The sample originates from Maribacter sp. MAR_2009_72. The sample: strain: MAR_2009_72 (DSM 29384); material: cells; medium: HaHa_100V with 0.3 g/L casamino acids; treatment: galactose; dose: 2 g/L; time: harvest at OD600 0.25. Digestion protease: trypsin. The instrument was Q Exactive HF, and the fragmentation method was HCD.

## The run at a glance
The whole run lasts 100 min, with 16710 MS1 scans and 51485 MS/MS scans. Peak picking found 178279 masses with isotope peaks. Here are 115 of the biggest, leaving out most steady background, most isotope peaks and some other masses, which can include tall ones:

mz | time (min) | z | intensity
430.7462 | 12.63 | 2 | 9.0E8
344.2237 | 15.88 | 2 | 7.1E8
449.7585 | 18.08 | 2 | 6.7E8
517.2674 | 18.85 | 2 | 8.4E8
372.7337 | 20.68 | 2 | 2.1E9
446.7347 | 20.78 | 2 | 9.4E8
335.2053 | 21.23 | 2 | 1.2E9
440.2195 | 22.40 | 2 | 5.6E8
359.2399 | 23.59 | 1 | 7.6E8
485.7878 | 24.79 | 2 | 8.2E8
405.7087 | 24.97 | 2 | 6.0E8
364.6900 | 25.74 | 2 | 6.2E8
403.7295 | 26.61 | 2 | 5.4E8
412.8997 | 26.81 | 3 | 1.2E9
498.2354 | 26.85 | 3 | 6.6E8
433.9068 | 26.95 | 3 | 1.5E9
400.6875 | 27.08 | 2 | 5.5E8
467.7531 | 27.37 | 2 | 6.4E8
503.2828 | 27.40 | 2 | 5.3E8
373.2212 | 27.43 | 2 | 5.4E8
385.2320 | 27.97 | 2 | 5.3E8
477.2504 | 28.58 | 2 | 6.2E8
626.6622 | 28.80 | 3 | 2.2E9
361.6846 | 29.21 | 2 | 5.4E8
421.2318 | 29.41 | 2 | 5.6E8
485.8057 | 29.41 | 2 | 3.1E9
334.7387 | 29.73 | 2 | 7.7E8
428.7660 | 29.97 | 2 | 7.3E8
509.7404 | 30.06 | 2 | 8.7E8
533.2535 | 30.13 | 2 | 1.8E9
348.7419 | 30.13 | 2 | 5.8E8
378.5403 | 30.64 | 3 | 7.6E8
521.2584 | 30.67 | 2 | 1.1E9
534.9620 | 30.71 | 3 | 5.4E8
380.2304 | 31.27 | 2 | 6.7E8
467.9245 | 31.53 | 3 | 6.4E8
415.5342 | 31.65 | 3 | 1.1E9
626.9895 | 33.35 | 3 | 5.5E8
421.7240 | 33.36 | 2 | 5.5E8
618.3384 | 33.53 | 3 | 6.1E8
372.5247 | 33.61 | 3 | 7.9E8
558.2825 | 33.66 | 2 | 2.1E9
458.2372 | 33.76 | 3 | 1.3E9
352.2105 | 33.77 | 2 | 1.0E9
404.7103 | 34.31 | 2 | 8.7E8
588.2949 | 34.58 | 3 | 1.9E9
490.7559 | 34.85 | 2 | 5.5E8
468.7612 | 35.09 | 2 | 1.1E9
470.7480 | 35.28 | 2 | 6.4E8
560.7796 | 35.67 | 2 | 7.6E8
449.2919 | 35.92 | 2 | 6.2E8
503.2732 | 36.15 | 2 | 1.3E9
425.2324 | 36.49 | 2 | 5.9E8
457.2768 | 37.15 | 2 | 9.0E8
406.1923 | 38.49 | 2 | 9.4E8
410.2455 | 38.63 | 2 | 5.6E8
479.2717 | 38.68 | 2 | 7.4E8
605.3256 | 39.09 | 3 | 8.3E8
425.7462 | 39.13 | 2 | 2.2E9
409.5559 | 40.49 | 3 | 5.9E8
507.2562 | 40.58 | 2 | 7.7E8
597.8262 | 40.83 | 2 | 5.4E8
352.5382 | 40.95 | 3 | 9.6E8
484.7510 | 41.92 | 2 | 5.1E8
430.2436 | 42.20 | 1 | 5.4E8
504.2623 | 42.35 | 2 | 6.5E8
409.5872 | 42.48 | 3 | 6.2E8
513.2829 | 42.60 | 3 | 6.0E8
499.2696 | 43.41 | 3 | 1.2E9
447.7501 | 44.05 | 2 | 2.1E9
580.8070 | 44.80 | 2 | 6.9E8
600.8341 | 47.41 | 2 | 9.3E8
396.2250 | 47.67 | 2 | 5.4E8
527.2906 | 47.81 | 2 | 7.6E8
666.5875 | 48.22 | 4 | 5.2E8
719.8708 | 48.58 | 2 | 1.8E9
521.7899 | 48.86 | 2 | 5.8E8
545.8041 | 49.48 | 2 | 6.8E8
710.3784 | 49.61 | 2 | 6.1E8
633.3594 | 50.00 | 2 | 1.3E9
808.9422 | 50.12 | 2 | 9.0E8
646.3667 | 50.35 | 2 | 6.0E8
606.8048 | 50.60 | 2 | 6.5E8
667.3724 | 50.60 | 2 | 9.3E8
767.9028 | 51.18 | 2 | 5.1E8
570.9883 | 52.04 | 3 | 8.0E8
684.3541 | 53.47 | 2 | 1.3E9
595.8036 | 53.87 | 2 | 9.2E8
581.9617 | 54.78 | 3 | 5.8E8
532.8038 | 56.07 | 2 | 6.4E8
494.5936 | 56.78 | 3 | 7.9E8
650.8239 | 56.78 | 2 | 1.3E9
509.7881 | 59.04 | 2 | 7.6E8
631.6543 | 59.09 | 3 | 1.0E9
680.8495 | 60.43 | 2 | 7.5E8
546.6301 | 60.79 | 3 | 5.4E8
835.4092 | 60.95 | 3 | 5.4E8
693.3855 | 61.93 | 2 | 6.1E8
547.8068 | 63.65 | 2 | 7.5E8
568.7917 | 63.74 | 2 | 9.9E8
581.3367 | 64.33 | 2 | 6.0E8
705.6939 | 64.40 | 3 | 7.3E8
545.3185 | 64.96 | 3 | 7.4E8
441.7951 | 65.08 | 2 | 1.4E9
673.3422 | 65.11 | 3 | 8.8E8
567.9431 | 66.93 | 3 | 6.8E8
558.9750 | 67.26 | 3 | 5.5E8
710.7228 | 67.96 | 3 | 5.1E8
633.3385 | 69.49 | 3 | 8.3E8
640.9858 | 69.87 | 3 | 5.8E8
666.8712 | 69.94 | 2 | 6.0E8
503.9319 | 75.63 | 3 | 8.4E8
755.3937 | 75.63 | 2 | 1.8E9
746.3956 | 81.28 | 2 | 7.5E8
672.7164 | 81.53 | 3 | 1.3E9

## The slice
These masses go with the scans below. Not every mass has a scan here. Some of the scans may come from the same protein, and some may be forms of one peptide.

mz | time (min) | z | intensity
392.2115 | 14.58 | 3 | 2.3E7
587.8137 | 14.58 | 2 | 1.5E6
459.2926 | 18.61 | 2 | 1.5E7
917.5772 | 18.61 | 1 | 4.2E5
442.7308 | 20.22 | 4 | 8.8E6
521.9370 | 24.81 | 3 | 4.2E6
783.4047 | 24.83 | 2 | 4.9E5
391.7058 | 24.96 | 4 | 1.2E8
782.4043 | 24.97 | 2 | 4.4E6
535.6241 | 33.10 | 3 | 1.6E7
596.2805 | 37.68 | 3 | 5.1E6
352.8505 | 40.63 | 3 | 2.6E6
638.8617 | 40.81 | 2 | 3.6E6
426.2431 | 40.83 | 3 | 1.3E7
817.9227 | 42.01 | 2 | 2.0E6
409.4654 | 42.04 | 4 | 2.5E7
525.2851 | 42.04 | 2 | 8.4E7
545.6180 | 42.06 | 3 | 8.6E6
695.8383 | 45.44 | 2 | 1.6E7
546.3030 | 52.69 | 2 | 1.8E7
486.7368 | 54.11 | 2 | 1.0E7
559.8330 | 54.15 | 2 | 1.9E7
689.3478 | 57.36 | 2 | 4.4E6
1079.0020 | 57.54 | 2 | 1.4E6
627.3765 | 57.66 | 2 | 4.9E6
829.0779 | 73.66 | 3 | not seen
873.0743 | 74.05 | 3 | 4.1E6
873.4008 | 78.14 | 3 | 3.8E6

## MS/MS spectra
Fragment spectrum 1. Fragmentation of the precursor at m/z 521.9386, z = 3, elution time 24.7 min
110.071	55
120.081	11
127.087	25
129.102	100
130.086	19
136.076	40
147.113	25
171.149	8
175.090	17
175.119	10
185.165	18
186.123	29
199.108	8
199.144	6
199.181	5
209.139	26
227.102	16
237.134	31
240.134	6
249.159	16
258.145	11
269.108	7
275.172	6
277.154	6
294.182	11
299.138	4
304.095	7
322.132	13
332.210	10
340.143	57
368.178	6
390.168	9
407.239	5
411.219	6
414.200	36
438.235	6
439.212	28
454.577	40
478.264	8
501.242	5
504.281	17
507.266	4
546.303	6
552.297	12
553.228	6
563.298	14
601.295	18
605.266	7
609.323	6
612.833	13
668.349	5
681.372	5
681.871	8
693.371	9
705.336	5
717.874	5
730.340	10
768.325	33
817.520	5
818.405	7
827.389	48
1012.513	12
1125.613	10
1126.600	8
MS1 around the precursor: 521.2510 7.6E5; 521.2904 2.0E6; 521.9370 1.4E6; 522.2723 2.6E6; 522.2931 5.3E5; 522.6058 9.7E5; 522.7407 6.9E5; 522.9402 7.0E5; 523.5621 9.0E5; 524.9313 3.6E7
Ion assignments: 147.113 (y1), 275.172 (y2), 438.235 (y3), 601.295 (y4), 730.340 (y5), 827.389 (y6), 414.200 (y6²⁺), 1012.513 (y8), 1125.613 (y9), 563.298 (y9²⁺), 612.833 (y10²⁺), 681.372 (y11²⁺), 454.577 (y11³⁺), 340.143 (b3), 439.212 (b4), 552.297 (b5), 609.323 (b6), 129.102 (y1-H2O), 130.086 (y1-NH3), 258.145 (y2-NH3), 322.132 (b3-H2O), 175.090 (a2), 411.219 (a4), 186.123 (internal GK), 199.108 (internal PE-CO), 209.139 (internal HV-CO), 227.102 (internal PE), 237.134 (internal HV), 269.108 (internal MH), 368.178 (internal MHV), 390.168 (internal PEY), 407.239 (internal HVIG), 553.228 (internal PEYY), 110.071 (imm. H), 136.076 (imm. Y), 681.871 (y11²⁺ isotope)
Possible sequences:
1. AMHVIGKPEYYQK, 99%

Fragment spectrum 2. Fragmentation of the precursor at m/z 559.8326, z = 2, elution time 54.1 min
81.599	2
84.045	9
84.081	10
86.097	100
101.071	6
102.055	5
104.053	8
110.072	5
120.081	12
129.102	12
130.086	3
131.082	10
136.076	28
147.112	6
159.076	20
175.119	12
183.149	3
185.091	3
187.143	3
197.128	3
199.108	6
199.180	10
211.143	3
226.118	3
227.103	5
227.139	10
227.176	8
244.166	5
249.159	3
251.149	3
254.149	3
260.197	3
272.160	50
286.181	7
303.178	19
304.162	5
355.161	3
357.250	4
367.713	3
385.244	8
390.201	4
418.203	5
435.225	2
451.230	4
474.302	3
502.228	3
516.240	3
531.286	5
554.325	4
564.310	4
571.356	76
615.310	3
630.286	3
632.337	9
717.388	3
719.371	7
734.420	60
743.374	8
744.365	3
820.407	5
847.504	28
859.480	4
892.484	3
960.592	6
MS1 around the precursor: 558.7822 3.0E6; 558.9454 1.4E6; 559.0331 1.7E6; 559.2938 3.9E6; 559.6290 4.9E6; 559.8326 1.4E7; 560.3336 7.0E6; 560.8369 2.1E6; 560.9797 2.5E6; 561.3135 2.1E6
Ion assignments: 175.119 (y1), 474.302 (y4), 571.356 (y5), 286.181 (y5²⁺), 734.420 (y6), 367.713 (y6²⁺), 847.504 (y7), 960.592 (y8), 159.076 (b2), 272.160 (b3), 385.244 (b4), 554.325 (y5-NH3), 717.388 (y6-NH3), 254.149 (b3-H2O), 131.082 (a2), 244.166 (a3), 357.250 (a4), 183.149 (internal PL-CO), 199.180 (internal LL-CO), 211.143 (internal PL), 227.176 (internal LL), 86.097 (imm. L/I), 136.076 (imm. Y)
Possible sequences:
1. SALLYPLSVR, 99%

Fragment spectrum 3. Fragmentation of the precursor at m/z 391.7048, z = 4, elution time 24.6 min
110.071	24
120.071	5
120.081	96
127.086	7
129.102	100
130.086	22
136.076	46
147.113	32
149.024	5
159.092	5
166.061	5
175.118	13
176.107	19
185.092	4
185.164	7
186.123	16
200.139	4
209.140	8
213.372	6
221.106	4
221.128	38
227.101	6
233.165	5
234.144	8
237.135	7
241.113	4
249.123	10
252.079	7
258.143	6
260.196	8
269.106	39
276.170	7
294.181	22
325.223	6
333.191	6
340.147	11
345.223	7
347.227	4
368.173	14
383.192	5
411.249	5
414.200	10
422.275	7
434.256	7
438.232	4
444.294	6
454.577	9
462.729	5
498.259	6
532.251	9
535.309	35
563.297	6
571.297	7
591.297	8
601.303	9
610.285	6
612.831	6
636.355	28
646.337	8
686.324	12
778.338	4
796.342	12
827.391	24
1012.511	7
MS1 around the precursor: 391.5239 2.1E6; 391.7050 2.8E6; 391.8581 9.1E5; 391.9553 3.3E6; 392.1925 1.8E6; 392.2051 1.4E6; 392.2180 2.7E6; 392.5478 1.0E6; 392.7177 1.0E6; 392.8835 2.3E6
The same neutral mass as scan 1, in a different charge state and at about the same time. Shared peaks include scan 1's y3, y4, y6, y6²⁺, y8, y9²⁺, y10²⁺ and y11³⁺.
Ion assignments: 147.113 (y1), 438.232 (y3), 601.303 (y4), 827.391 (y6), 414.200 (y6²⁺), 1012.511 (y8), 563.297 (y9²⁺), 612.831 (y10²⁺), 454.577 (y11³⁺), 498.259 (y12³⁺), 340.147 (b3), 129.102 (y1-H2O), 130.086 (y1-NH3), 258.143 (y2-NH3), 591.297 (b6-H2O), 368.173 (internal MHV), 110.071 (imm. H), 136.076 (imm. Y)
Possible sequences:
1. AMHVIGKPEYYQK, 99%

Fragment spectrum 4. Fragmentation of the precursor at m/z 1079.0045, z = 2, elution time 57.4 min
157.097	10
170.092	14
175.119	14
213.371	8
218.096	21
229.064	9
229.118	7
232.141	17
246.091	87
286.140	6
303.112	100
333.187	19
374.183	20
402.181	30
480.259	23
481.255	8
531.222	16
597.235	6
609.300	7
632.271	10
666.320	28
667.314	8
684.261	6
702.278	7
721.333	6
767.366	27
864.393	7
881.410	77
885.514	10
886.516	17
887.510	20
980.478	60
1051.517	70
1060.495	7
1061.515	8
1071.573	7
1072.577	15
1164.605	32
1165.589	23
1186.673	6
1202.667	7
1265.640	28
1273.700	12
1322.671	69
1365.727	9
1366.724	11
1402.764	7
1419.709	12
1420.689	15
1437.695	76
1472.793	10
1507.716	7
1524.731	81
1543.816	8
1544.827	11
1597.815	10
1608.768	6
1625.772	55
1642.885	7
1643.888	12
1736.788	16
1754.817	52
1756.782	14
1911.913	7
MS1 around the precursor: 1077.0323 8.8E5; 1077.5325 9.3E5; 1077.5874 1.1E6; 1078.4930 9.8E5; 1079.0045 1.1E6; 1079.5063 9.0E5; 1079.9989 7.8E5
Ion assignments: 175.119 (y1), 232.141 (y2), 333.187 (y3), 480.259 (y4), 609.300 (y5), 666.320 (y6), 767.366 (y7), 881.410 (y8), 980.478 (y9), 1051.517 (y10), 1164.605 (y11), 1265.640 (y12), 1322.671 (y13), 1437.695 (y14), 1524.731 (y15), 1625.772 (y16), 1754.817 (y17), 246.091 (b2), 303.112 (b3), 402.181 (b4), 531.222 (b5), 632.271 (b6), 229.064 (b2-NH3), 702.278 (b7-NH3), 218.096 (a2), 374.183 (a4), 157.097 (internal GV), 229.118 (internal VE), 286.140 (internal GVE)
Possible sequences:
1. NMGVETSN[+0.9840]GTLAVNTGEFTGR selected as M+1, 90%

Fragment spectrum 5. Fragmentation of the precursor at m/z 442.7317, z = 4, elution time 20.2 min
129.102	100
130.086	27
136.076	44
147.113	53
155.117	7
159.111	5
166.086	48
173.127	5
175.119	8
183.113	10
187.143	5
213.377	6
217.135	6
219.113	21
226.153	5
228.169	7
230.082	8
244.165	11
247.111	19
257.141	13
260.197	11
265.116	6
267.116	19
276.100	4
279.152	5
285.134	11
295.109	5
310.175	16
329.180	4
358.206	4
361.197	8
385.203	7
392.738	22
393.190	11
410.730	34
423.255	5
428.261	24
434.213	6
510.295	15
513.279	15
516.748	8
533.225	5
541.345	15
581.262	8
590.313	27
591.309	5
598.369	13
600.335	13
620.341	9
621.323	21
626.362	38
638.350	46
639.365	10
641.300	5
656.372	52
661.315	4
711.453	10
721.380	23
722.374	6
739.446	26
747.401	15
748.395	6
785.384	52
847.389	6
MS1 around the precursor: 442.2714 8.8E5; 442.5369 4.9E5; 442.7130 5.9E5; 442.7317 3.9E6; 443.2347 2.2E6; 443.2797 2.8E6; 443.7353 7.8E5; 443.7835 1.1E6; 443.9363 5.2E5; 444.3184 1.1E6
Ion assignments: 147.113 (y1), 260.197 (y2), 423.255 (y3), 638.350 (y11²⁺), 721.380 (b6), 361.197 (b6²⁺), 129.102 (y1-H2O), 130.086 (y1-NH3), 310.175 (y5-NH3²⁺), 136.076 (imm. Y)
Possible sequences:
1. EKSFTKHSEGVNYLK selected as M+1, 35%

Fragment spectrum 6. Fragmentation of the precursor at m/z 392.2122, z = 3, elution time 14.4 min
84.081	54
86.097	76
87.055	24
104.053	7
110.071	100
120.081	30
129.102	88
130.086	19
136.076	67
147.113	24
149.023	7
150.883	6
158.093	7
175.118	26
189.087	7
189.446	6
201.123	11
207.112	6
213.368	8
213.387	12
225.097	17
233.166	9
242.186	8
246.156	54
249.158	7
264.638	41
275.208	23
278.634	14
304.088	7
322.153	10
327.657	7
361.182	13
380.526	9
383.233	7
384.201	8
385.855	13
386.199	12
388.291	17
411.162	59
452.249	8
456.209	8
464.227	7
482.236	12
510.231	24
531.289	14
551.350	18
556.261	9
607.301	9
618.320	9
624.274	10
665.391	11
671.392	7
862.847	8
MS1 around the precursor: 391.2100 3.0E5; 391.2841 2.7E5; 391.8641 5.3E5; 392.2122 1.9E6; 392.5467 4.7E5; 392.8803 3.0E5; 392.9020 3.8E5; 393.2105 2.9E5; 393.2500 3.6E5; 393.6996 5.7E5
Ion assignments: 147.113 (y1), 275.208 (y2), 388.291 (y3), 551.350 (y4), 665.391 (y5), 225.097 (b2), 411.162 (b4), 510.231 (b5), 624.274 (b6), 129.102 (y1-H2O), 130.086 (y1-NH3), 482.236 (a5), 242.186 (internal LK), 84.081 (imm. K-NH3), 86.097 (imm. L/I), 87.055 (imm. N), 110.071 (imm. H), 136.076 (imm. Y)
Possible sequences:
1. HSEGVNYLKK, 99%
Probably mixed in: FRDHSGIDAR/3 at m/z 391.86, with 175.118 (y1), 246.156 (y2), 361.182 (y3), 531.289 (y5), 556.261 (b4), 618.320 (y6)

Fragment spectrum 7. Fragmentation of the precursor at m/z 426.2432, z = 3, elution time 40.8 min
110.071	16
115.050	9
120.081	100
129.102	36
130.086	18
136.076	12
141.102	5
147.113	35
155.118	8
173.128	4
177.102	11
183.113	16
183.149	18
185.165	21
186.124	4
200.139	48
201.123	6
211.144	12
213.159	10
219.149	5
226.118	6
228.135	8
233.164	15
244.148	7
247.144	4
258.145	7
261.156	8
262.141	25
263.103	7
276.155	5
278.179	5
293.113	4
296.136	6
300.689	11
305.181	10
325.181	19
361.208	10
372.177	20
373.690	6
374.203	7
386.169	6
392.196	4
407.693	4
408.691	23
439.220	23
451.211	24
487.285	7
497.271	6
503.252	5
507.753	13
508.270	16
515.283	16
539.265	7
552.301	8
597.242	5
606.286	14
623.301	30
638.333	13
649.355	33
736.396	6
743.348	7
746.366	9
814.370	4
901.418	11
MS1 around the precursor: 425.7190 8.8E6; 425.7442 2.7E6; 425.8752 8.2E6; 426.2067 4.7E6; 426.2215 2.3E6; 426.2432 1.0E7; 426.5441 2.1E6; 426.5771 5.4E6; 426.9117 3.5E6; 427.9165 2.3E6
Ion assignments: 147.113 (y1), 276.155 (y2), 439.220 (y3), 552.301 (y4), 649.355 (y5), 325.181 (y5²⁺), 186.124 (b2), 515.283 (b5), 258.145 (b5²⁺), 129.102 (y1-H2O), 130.086 (y1-NH3), 497.271 (b5-H2O), 487.285 (a5), 503.252 (internal PIYE), 136.076 (imm. Y)
Possible sequences:
1. GKESLLPIYEK, 99%
Probably mixed in: GGFISAHWDGTK/3 at m/z 425.88, with 115.050 (b2), 305.181 (y3), 606.286 (y5), 743.348 (y6), 901.418 (y8)

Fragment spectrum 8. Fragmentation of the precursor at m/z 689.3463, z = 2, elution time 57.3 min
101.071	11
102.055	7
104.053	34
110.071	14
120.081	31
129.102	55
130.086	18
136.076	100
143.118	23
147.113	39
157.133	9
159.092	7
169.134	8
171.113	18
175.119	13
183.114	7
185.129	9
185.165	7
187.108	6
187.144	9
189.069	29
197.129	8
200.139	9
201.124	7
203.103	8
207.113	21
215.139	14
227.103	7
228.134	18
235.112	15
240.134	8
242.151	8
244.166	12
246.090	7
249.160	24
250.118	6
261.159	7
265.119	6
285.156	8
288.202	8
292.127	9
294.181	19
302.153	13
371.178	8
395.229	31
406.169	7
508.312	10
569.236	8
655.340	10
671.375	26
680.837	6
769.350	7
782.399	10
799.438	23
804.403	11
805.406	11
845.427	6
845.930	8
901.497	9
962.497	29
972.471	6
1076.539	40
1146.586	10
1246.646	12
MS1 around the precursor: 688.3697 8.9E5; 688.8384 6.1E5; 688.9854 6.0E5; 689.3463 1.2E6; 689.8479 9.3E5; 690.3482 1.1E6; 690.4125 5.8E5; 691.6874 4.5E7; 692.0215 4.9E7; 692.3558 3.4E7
Ion assignments: 147.113 (y1), 294.181 (y2), 395.229 (y3), 508.312 (y4), 671.375 (y5), 799.438 (y6), 962.497 (y7), 1076.539 (y8), 1246.646 (y10), 189.069 (b2), 302.153 (b3), 129.102 (y1-H2O), 130.086 (y1-NH3), 782.399 (y6-NH3), 680.837 (parent-NH3²⁺), 143.118 (internal GI-CO), 171.113 (internal GI), 187.144 (internal IT-CO), 197.129 (internal IT-H2O), 200.139 (internal IN-CO), 215.139 (internal IT), 228.134 (internal IN), 285.156 (internal GIN), 292.127 (internal YQ), 406.169 (internal NYQ), 569.236 (internal NYQY), 101.071 (imm. Q), 104.053 (imm. M), 120.081 (imm. F), 136.076 (imm. Y)
Possible sequences:
1. MGINYQYITFK, 95%

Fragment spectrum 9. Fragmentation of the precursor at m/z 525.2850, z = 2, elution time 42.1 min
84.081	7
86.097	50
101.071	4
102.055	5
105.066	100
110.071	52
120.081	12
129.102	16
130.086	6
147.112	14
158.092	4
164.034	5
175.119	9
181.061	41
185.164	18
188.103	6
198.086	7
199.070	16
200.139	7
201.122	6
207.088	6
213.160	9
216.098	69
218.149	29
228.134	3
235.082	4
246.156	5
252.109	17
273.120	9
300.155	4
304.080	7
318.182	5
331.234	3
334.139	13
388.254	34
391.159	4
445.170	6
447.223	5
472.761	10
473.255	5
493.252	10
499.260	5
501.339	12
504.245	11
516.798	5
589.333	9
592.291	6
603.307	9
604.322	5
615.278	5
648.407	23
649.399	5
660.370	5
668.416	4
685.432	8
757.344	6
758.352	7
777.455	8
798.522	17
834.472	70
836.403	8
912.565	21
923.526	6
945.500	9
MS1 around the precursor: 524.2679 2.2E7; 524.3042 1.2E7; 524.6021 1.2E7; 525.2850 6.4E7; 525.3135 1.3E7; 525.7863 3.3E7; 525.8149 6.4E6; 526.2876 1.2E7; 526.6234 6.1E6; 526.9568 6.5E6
Ion assignments: 147.112 (y1), 218.149 (y2), 331.234 (y3), 388.254 (y4), 501.339 (y5), 648.407 (y6), 777.455 (y7), 834.472 (y8), 216.098 (b2), 273.120 (b3), 129.102 (y1-H2O), 130.086 (y1-NH3), 200.139 (y2-H2O), 201.122 (y2-NH3), 945.500 (y9-NH3), 472.761 (y9-H2O²⁺), 473.255 (y9-NH3²⁺), 198.086 (b2-H2O), 199.070 (b2-NH3), 188.103 (a2), 318.182 (internal FLG), 334.139 (internal GEF), 447.223 (internal GEFL), 84.081 (imm. K-NH3), 86.097 (imm. L/I), 101.071 (imm. Q), 102.055 (imm. E), 120.081 (imm. F)
Possible sequences:
1. SQGEFLGIAK, 99%

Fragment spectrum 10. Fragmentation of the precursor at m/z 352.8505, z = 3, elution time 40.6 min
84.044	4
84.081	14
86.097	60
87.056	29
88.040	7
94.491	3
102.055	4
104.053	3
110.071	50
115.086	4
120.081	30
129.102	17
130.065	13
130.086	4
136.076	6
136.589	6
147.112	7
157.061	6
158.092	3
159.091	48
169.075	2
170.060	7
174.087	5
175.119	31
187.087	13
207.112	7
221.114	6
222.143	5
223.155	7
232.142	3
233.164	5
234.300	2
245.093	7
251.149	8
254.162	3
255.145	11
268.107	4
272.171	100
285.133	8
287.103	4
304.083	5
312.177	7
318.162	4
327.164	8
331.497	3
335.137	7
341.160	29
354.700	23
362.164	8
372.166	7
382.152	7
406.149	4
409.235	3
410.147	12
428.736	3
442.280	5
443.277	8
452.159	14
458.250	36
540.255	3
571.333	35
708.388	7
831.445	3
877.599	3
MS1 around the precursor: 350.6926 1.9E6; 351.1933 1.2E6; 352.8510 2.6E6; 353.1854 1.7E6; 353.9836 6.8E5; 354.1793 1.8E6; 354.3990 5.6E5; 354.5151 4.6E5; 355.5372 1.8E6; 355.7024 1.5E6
Ion assignments: 175.119 (y1), 272.171 (y2), 136.589 (y2²⁺), 458.250 (y3), 571.333 (y4), 708.388 (y5), 354.700 (y5²⁺), 158.092 (y1-NH3), 254.162 (y2-H2O), 255.145 (y2-NH3), 221.114 (y3-NH3²⁺), 87.056 (a1), 174.087 (a2), 223.155 (internal HI-CO), 251.149 (internal HI), 285.133 (internal FH), 372.166 (internal SFH), 86.097 (imm. L/I), 110.071 (imm. H), 120.081 (imm. F), 159.091 (imm. W)
Possible sequences:
1. NSFHIWPR, 99%

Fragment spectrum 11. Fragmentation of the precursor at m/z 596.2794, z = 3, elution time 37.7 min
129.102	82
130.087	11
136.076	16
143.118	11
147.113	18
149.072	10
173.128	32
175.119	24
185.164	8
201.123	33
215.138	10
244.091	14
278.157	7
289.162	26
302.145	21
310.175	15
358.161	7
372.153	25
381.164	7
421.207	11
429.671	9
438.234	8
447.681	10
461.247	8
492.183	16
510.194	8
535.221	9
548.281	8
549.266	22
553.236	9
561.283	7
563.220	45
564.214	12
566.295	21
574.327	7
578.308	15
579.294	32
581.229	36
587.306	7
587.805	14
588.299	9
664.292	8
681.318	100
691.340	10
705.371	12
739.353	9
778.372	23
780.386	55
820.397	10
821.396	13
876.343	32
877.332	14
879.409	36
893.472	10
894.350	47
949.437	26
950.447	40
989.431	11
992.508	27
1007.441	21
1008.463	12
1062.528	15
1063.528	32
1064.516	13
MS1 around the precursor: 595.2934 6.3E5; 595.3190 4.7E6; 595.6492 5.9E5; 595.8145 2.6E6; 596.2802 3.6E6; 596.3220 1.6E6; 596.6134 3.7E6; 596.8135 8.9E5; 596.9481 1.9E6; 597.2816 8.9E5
Ion assignments: 147.113 (y1), 310.175 (y2), 438.234 (y3), 566.295 (y4), 681.318 (y5), 780.386 (y6), 893.472 (y7), 510.194 (b4), 581.229 (b5), 894.350 (b8), 447.681 (b8²⁺), 1007.441 (b9), 129.102 (y1-H2O), 130.087 (y1-NH3), 421.207 (y3-NH3), 548.281 (y4-H2O), 549.266 (y4-NH3), 664.292 (y5-NH3), 492.183 (b4-H2O), 563.220 (b5-H2O), 381.164 (b7-H2O²⁺), 876.343 (b8-H2O), 877.332 (b8-NH3), 989.431 (b9-H2O), 553.236 (a5), 244.091 (internal EN), 372.153 (internal DQQ), 136.076 (imm. Y)
Possible sequences:
1. EENHAPTDLVDQQYK, 99%
Probably mixed in: KLEDMIANTR/2 at m/z 595.81, with 175.119 (y1), 461.247 (y4), 574.327 (y5), 705.371 (y6), 820.397 (y7), 949.437 (y8), 1062.528 (y9)

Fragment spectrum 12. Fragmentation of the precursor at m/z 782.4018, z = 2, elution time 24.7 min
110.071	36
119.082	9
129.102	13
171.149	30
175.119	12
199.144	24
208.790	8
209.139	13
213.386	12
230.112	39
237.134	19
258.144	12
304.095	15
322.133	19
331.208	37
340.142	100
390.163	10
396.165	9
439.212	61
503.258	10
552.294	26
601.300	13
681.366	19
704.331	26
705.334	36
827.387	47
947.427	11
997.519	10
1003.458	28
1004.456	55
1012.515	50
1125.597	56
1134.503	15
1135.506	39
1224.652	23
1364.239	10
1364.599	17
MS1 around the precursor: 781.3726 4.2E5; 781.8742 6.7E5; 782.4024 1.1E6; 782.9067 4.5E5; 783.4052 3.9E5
The same neutral mass as scan 3, in a different charge state and at about the same time. Shared peaks include that scan's b3, y4, y6 and y8.
Ion assignments: 601.300 (y4), 827.387 (y6), 1012.515 (y8), 1125.597 (y9), 1224.652 (y10), 681.366 (y11²⁺), 340.142 (b3), 439.212 (b4), 552.294 (b5), 129.102 (y1-H2O), 258.144 (y2-NH3), 322.133 (b3-H2O), 209.139 (internal HV-CO), 237.134 (internal HV), 390.163 (internal PEY), 110.071 (imm. H)
Possible sequences:
1. AMHVIGKPEYYQK, 99%
Probably mixed in: VVTQMGNQGGSGDGVR/2 at m/z 781.37, with 175.119 (y1), 199.144 (b2), 331.208 (y3), 503.258 (y5), 704.331 (y8), 1003.458 (y11)

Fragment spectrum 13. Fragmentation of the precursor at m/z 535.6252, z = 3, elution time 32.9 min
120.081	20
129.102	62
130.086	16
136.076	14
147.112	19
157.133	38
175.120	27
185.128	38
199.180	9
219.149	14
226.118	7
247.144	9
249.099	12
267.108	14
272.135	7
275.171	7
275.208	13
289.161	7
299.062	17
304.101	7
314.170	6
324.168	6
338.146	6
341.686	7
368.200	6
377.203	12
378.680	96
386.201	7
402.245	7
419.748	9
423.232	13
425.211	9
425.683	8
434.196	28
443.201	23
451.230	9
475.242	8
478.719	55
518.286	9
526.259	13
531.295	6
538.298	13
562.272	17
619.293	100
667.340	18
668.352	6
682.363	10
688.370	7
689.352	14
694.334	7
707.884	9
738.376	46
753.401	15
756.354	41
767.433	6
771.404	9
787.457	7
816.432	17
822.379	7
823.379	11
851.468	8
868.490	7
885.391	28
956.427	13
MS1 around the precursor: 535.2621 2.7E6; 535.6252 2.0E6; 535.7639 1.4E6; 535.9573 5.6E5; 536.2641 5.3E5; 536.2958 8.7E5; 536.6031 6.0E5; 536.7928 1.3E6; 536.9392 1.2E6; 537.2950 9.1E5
Ion assignments: 175.120 (y1), 425.211 (y3), 538.298 (y4), 667.340 (y5), 738.376 (y6), 851.468 (y7), 682.363 (b6), 341.686 (b6²⁺), 753.401 (b7), 377.203 (b7²⁺), 275.171 (b5-H2O²⁺), 368.200 (b7-H2O²⁺), 136.076 (imm. Y)
Possible sequences:
1. RKPNADAIAELSYR selected as M+1, 99%

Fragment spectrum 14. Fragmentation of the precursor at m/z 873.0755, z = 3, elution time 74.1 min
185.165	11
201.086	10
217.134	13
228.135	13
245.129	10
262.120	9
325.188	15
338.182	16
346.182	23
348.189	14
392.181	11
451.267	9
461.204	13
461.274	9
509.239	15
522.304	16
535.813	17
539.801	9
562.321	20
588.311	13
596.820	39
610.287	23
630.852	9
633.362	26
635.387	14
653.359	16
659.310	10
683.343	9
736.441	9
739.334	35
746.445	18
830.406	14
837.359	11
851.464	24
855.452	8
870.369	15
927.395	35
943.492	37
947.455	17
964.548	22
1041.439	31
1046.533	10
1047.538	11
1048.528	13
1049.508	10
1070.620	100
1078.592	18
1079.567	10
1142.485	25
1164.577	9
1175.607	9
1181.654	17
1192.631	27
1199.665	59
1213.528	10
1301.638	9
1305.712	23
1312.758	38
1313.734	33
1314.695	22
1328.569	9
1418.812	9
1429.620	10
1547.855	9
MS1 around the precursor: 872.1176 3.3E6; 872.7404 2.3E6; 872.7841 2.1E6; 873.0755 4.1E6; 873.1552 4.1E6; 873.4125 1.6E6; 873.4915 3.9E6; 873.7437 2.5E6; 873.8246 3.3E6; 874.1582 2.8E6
Ion assignments: 346.182 (y4), 509.239 (y5), 610.287 (y6), 739.334 (y7), 870.369 (y8), 927.395 (y9), 1041.439 (y10), 1142.485 (y11), 1213.528 (y12), 1328.569 (y13), 1429.620 (y14), 837.359 (y16²⁺), 683.343 (b5), 830.406 (b6), 943.492 (b7), 392.181 (internal DYL), 461.204 (internal PFTD)
Possible sequences:
1. YKDYLFLPFTDATNGMETYGGGR selected as M+1, 99%

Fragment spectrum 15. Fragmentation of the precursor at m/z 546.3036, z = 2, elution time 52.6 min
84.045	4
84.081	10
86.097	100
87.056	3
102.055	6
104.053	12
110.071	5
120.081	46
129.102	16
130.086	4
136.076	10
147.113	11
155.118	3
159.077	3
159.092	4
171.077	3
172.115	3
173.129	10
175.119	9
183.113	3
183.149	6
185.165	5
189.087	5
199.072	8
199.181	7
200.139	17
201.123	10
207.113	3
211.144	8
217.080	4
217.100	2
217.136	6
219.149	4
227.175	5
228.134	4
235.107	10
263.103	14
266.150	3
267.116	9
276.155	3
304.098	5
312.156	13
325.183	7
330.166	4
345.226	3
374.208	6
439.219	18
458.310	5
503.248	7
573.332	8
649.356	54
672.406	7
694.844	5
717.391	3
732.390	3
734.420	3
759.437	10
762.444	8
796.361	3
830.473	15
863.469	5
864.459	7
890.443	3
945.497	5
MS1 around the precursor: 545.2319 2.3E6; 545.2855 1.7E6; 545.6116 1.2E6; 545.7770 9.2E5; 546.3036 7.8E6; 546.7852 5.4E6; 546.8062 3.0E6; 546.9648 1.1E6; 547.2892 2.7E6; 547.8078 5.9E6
Compared with scan 7, the neutral mass is about 185.12 Da lighter. Shared peaks include scan 7's y1, y2, y3, y5 and y5²⁺. Moved by the same mass: scan 7's b5 to 330.166 (b3 here).
Ion assignments: 147.113 (y1), 276.155 (y2), 439.219 (y3), 649.356 (y5), 325.183 (y5²⁺), 762.444 (y6), 217.080 (b2), 330.166 (b3), 945.497 (b8), 129.102 (y1-H2O), 130.086 (y1-NH3), 199.072 (b2-H2O), 312.156 (b3-H2O), 102.055 (a1), 189.087 (a2), 173.129 (internal SL-CO), 183.113 (internal SL-H2O), 183.149 (internal LP-CO), 199.181 (internal LL-CO), 201.123 (internal SL), 211.144 (internal LP), 227.175 (internal LL), 374.208 (internal PIY), 503.248 (internal PIYE), 84.045 (imm. E-H2O), 84.081 (imm. K-NH3), 86.097 (imm. L/I), 136.076 (imm. Y)
Possible sequences:
1. ESLLPIYEK, 99%

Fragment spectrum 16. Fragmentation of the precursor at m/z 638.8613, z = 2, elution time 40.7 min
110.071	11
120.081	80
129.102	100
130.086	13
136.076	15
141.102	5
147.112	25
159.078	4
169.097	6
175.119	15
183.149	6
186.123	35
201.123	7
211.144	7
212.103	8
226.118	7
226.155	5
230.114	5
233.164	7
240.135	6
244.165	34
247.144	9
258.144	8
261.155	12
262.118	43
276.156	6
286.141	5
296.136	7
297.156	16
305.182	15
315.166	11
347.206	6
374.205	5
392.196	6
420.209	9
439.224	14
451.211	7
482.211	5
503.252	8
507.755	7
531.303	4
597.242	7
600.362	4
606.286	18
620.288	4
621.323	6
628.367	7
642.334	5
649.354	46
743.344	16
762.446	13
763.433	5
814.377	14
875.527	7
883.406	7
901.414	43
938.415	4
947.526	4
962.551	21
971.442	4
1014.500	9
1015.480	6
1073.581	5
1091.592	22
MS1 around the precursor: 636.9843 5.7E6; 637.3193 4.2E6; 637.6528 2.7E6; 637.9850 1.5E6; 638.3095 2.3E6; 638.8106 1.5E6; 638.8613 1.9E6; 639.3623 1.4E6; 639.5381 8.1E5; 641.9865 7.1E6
Same neutral mass as scan 7, at another charge and at about the same time. Recurring here: scan 7's b2, b5²⁺, y1, y2, y3 and y5.
Ion assignments: 147.112 (y1), 276.156 (y2), 439.224 (y3), 649.354 (y5), 762.446 (y6), 875.527 (y7), 962.551 (y8), 1091.592 (y9), 186.123 (b2), 315.166 (b3), 258.144 (b5²⁺), 628.367 (b6), 129.102 (y1-H2O), 130.086 (y1-NH3), 1073.581 (y9-H2O), 169.097 (b2-NH3), 297.156 (b3-H2O), 374.205 (internal PIY), 503.252 (internal PIYE), 136.076 (imm. Y)
Possible sequences:
1. GKESLLPIYEK, 99%

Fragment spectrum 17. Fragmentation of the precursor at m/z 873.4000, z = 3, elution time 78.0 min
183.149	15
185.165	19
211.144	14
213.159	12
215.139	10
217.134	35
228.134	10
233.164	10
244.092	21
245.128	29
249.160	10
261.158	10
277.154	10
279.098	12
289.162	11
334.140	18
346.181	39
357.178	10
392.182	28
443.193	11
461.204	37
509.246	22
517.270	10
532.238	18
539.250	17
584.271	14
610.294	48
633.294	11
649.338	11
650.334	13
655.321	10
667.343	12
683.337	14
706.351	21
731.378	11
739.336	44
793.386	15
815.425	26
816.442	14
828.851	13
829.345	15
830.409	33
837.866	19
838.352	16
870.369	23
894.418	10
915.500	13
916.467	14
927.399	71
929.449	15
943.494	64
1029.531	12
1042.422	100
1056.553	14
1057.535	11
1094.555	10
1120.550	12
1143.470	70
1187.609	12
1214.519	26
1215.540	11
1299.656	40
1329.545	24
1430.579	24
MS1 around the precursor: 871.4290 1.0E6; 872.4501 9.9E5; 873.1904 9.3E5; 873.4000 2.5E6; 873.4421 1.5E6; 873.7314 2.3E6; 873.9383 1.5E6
Ion assignments: 289.162 (y3), 346.181 (y4), 509.246 (y5), 610.294 (y6), 739.336 (y7), 870.369 (y8), 927.399 (y9), 1042.422 (y10), 1143.470 (y11), 1214.519 (y12), 1329.545 (y13), 1430.579 (y14), 837.866 (y16²⁺), 683.337 (b5), 830.409 (b6), 943.494 (b7), 1187.609 (b9), 828.851 (y16-H2O²⁺), 829.345 (y16-NH3²⁺), 915.500 (a7), 183.149 (internal LP-CO), 211.144 (internal LP), 217.134 (internal PF-CO), 233.164 (internal LF-CO), 245.128 (internal PF), 249.160 (internal YL-CO), 261.158 (internal LF), 277.154 (internal YL), 279.098 (internal DY), 392.182 (internal DYL), 461.204 (internal PFTD), 532.238 (internal PFTDA), 539.250 (internal DYLF)
Possible sequences:
1. YKDYLFLPFTDATN[+0.9840]GMETYGGGR selected as M+1, 90%

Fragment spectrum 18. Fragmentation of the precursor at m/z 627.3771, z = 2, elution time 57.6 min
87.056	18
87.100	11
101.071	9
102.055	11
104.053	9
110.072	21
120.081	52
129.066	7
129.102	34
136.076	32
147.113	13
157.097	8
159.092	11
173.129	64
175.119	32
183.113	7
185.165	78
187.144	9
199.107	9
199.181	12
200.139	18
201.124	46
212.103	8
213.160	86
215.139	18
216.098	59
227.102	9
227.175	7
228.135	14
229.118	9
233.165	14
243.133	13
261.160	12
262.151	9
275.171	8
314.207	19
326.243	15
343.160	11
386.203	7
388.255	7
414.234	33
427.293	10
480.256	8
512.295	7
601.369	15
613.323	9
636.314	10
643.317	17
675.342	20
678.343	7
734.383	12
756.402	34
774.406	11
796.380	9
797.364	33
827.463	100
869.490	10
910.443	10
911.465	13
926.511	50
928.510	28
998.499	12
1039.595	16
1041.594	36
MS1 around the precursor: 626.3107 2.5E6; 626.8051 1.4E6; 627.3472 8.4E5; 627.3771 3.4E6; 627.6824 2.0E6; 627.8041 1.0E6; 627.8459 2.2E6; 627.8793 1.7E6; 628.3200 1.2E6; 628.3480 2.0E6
Ion assignments: 175.119 (y1), 601.369 (y5), 827.463 (y7), 414.234 (y7²⁺), 928.510 (y8), 1041.594 (y9), 213.160 (b2), 326.243 (b3), 427.293 (b4), 512.295 (y9-H2O²⁺), 185.165 (a2), 102.055 (imm. E)
Possible sequences:
1. VLLTPELIAER, 99%
Probably mixed in: TNIGILYGTFR/2 at m/z 627.85, with 216.098 (b2), 386.203 (b4), 480.256 (y4), 643.317 (y5), 756.402 (y6), 869.490 (y7), 926.511 (y8), 1039.595 (y9)

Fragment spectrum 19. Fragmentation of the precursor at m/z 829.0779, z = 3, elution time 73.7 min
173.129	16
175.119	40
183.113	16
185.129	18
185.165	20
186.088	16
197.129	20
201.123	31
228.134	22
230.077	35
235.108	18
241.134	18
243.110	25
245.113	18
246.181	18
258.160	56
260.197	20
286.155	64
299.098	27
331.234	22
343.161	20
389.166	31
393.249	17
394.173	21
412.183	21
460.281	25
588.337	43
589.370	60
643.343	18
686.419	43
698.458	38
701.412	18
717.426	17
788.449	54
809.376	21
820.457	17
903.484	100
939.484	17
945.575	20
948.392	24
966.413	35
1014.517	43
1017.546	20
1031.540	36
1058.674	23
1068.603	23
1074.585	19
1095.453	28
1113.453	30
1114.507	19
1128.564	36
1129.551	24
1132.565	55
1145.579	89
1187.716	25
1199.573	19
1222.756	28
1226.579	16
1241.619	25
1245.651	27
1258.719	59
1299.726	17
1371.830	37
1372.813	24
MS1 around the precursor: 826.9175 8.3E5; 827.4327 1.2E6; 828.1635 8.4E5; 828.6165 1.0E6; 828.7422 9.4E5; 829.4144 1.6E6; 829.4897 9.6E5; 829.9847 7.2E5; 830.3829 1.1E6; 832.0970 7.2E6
Ion assignments: 260.197 (y2), 331.234 (y3), 460.281 (y4), 588.337 (y5), 701.412 (y6), 788.449 (y7), 903.484 (y8), 1031.540 (y9), 1145.579 (y10), 201.123 (b2), 966.413 (b9), 1113.453 (b10), 1226.579 (b11), 286.155 (y5-NH3²⁺), 1014.517 (y9-NH3), 1128.564 (y10-NH3), 1241.619 (y11-NH3), 183.113 (b2-H2O), 948.392 (b9-H2O), 1095.453 (b10-H2O), 173.129 (a2), 185.129 (internal AI), 228.134 (internal LN), 243.110 (internal NQ), 389.166 (internal SETA)
Possible sequences:
1. LSETAN[+0.9840]GEYFLLNQDSIQEAIK selected as M+1, 90%

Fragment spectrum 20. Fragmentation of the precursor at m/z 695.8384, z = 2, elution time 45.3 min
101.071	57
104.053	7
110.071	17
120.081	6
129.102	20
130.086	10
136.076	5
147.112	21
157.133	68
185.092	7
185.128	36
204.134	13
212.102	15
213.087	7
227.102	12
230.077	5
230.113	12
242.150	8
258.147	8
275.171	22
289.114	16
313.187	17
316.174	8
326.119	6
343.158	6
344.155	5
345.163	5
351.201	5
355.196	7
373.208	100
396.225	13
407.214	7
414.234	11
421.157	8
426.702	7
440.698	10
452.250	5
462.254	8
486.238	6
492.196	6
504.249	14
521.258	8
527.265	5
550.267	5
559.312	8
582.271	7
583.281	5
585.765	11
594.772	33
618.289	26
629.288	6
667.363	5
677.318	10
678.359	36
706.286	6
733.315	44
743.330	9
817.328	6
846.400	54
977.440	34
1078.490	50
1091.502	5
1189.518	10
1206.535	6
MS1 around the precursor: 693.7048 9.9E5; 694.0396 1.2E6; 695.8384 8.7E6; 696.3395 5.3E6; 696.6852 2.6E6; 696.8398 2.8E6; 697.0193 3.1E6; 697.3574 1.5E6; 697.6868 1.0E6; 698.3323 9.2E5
Ion assignments: 147.112 (y1), 373.208 (y3), 504.249 (y4), 618.289 (y5), 733.315 (y6), 846.400 (y7), 977.440 (y8), 1078.490 (y9), 185.128 (b2), 313.187 (b3), 414.234 (b4), 129.102 (y1-H2O), 130.086 (y1-NH3), 258.147 (y2-H2O), 355.196 (y3-H2O), 486.238 (y4-H2O), 1189.518 (y10-NH3), 594.772 (y10-H2O²⁺), 396.225 (b4-H2O), 527.265 (b5-H2O), 157.133 (a2), 212.102 (internal QT-H2O), 227.102 (internal PE), 230.077 (internal DN), 230.113 (internal QT), 242.150 (internal LQ), 343.158 (internal IDN), 101.071 (imm. Q), 104.053 (imm. M)
Possible sequences:
1. ALQTMIDNMPEK, 99%

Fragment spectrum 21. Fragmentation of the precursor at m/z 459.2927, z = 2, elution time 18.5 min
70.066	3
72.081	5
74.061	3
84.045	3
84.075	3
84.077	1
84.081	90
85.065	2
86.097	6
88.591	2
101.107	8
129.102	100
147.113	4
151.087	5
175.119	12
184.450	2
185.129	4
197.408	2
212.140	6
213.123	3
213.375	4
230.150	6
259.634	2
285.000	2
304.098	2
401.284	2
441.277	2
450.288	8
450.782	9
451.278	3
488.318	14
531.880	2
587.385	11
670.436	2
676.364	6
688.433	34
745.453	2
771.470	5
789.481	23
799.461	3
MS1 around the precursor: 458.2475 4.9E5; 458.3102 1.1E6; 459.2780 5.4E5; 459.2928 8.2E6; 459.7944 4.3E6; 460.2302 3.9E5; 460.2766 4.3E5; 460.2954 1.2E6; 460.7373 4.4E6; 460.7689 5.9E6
Ion assignments: 175.119 (y1), 401.284 (y3), 488.318 (y4), 587.385 (y5), 688.433 (y6), 789.481 (y7), 230.150 (b2), 771.470 (y7-H2O), 212.140 (b2-H2O), 213.123 (b2-NH3), 101.107 (a1), 450.288 (parent-H2O²⁺), 450.782 (parent-NH3²⁺), 72.081 (imm. V), 74.061 (imm. T), 84.081 (imm. K-NH3), 86.097 (imm. L/I)
Possible sequences:
1. KTTVSIIR, 99%

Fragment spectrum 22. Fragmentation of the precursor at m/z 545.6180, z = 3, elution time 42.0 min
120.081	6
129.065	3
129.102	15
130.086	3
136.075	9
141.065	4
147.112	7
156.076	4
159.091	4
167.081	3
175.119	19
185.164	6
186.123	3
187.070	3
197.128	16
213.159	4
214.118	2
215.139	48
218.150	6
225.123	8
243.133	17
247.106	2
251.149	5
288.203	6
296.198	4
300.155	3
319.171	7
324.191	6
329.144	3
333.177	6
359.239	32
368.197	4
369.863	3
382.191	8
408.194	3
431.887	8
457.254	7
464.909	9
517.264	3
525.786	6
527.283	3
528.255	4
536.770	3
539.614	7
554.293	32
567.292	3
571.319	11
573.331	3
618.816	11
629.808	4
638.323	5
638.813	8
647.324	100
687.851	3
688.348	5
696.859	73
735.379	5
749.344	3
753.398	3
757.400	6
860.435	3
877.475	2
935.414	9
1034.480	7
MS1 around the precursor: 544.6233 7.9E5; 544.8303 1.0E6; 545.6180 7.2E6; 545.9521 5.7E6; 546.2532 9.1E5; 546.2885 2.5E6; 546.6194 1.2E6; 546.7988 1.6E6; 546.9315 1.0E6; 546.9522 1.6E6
Ion assignments: 175.119 (y1), 359.239 (y3), 571.319 (y5), 757.400 (y6), 457.254 (y7²⁺), 525.786 (y8²⁺), 554.293 (y9²⁺), 618.816 (y10²⁺), 647.324 (y11²⁺), 431.887 (y11³⁺), 696.859 (y12²⁺), 464.909 (y12³⁺), 753.398 (y13²⁺), 243.133 (b2), 517.264 (y8-NH3²⁺), 638.323 (y11-H2O²⁺), 687.851 (y12-H2O²⁺), 688.348 (y12-NH3²⁺), 225.123 (b2-H2O), 324.191 (b3-H2O), 860.435 (b8-H2O), 215.139 (a2), 539.614 (parent-H2O³⁺), 185.164 (internal LV-CO), 187.070 (internal GE), 213.159 (internal LV), 300.155 (internal DLA), 159.091 (imm. W)
Possible sequences:
1. ELVGEGHRWPDLAR, 99%

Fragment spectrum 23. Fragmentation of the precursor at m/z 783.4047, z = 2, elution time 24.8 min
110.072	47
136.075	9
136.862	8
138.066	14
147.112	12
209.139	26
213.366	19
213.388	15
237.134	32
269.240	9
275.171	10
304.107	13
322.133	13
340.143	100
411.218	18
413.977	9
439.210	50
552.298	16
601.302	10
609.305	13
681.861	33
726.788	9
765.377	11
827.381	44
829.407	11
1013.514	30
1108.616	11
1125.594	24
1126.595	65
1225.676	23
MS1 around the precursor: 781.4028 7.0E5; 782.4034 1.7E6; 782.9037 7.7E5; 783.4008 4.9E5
Ion assignments: 147.112 (y1), 275.171 (y2), 601.302 (y4), 827.381 (y6), 1125.594 (y9), 340.143 (b3), 439.210 (b4), 552.298 (b5), 322.133 (b3-H2O), 411.218 (a4), 209.139 (internal HV-CO), 237.134 (internal HV), 110.072 (imm. H), 136.075 (imm. Y), 1126.595 (y9 isotope)
Possible sequences:
1. AMHVIGKPEYYQK selected as M+2, 99%

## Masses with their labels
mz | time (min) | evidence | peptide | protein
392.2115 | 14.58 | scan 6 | HSEGVNYLKK | DUF5655 domain-containing protein (A0ABY0TYQ7)
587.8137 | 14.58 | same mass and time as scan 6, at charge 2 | HSEGVNYLKK | DUF5655 domain-containing protein (A0ABY0TYQ7)
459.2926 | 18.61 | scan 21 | KTTVSIIR | DUF5655 domain-containing protein (A0ABY0TYQ7)
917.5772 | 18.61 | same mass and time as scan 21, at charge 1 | KTTVSIIR | DUF5655 domain-containing protein (A0ABY0TYQ7)
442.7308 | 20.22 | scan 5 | EKSFTKHSEGVNYLK selected as M+1 (only a guess) | DUF5655 domain-containing protein (A0ABY0TYQ7), if the peptide is right
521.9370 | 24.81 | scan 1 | AMHVIGKPEYYQK | kmo
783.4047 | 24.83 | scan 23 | AMHVIGKPEYYQK selected as M+2 | kmo
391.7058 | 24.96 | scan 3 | AMHVIGKPEYYQK | kmo
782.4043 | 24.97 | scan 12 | AMHVIGKPEYYQK | kmo
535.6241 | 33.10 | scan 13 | RKPNADAIAELSYR selected as M+1 | kmo
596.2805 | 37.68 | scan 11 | EENHAPTDLVDQQYK | DUF5655 domain-containing protein (A0ABY0TYQ7)
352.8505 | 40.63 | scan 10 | NSFHIWPR | kmo
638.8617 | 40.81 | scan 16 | GKESLLPIYEK | DUF5655 domain-containing protein (A0ABY0TYQ7)
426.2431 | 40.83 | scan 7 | GKESLLPIYEK | DUF5655 domain-containing protein (A0ABY0TYQ7)
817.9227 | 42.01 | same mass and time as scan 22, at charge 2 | ELVGEGHRWPDLAR | -
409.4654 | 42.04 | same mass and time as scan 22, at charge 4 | ELVGEGHRWPDLAR | -
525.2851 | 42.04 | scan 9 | SQGEFLGIAK | -
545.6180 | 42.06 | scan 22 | ELVGEGHRWPDLAR | -
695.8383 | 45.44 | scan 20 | ALQTMIDNMPEK | DUF5655 domain-containing protein (A0ABY0TYQ7)
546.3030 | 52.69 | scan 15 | ESLLPIYEK | DUF5655 domain-containing protein (A0ABY0TYQ7)
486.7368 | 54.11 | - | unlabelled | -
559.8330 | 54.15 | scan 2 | SALLYPLSVR | -
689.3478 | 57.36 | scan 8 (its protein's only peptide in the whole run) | MGINYQYITFK | Tetratricopeptide repeat-containing protein (A0A1H4PSD0) (rests on one peptide)
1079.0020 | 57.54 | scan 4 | NMGVETSN[+0.9840]GTLAVNTGEFTGR selected as M+1 | -
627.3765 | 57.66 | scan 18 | VLLTPELIAER | -
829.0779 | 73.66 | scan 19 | LSETAN[+0.9840]GEYFLLNQDSIQEAIK selected as M+1 | -
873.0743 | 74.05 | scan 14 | YKDYLFLPFTDATNGMETYGGGR selected as M+1 | -
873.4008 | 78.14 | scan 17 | YKDYLFLPFTDATN[+0.9840]GMETYGGGR selected as M+1 | -

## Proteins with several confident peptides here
- Scans 1, 3, 10, 12, 13 and 23: 3 peptides of Kynurenine 3-monooxygenase (kmo, A0ABU7IX67, Maribacter cobaltidurans). These scans cover residues 82-94, 208-215 and 347-360 of its 451 residues.
- Scans 6, 7, 11, 15, 16, 20 and 21: 6 peptides of DUF5655 domain-containing protein (SAMN05192545_0135, A0ABY0TYQ7, Maribacter dokdonensis). These scans cover residues 4-15, 35-44, 62-87 and 105-112 of its 180 residues. Scan 5 may belong here too.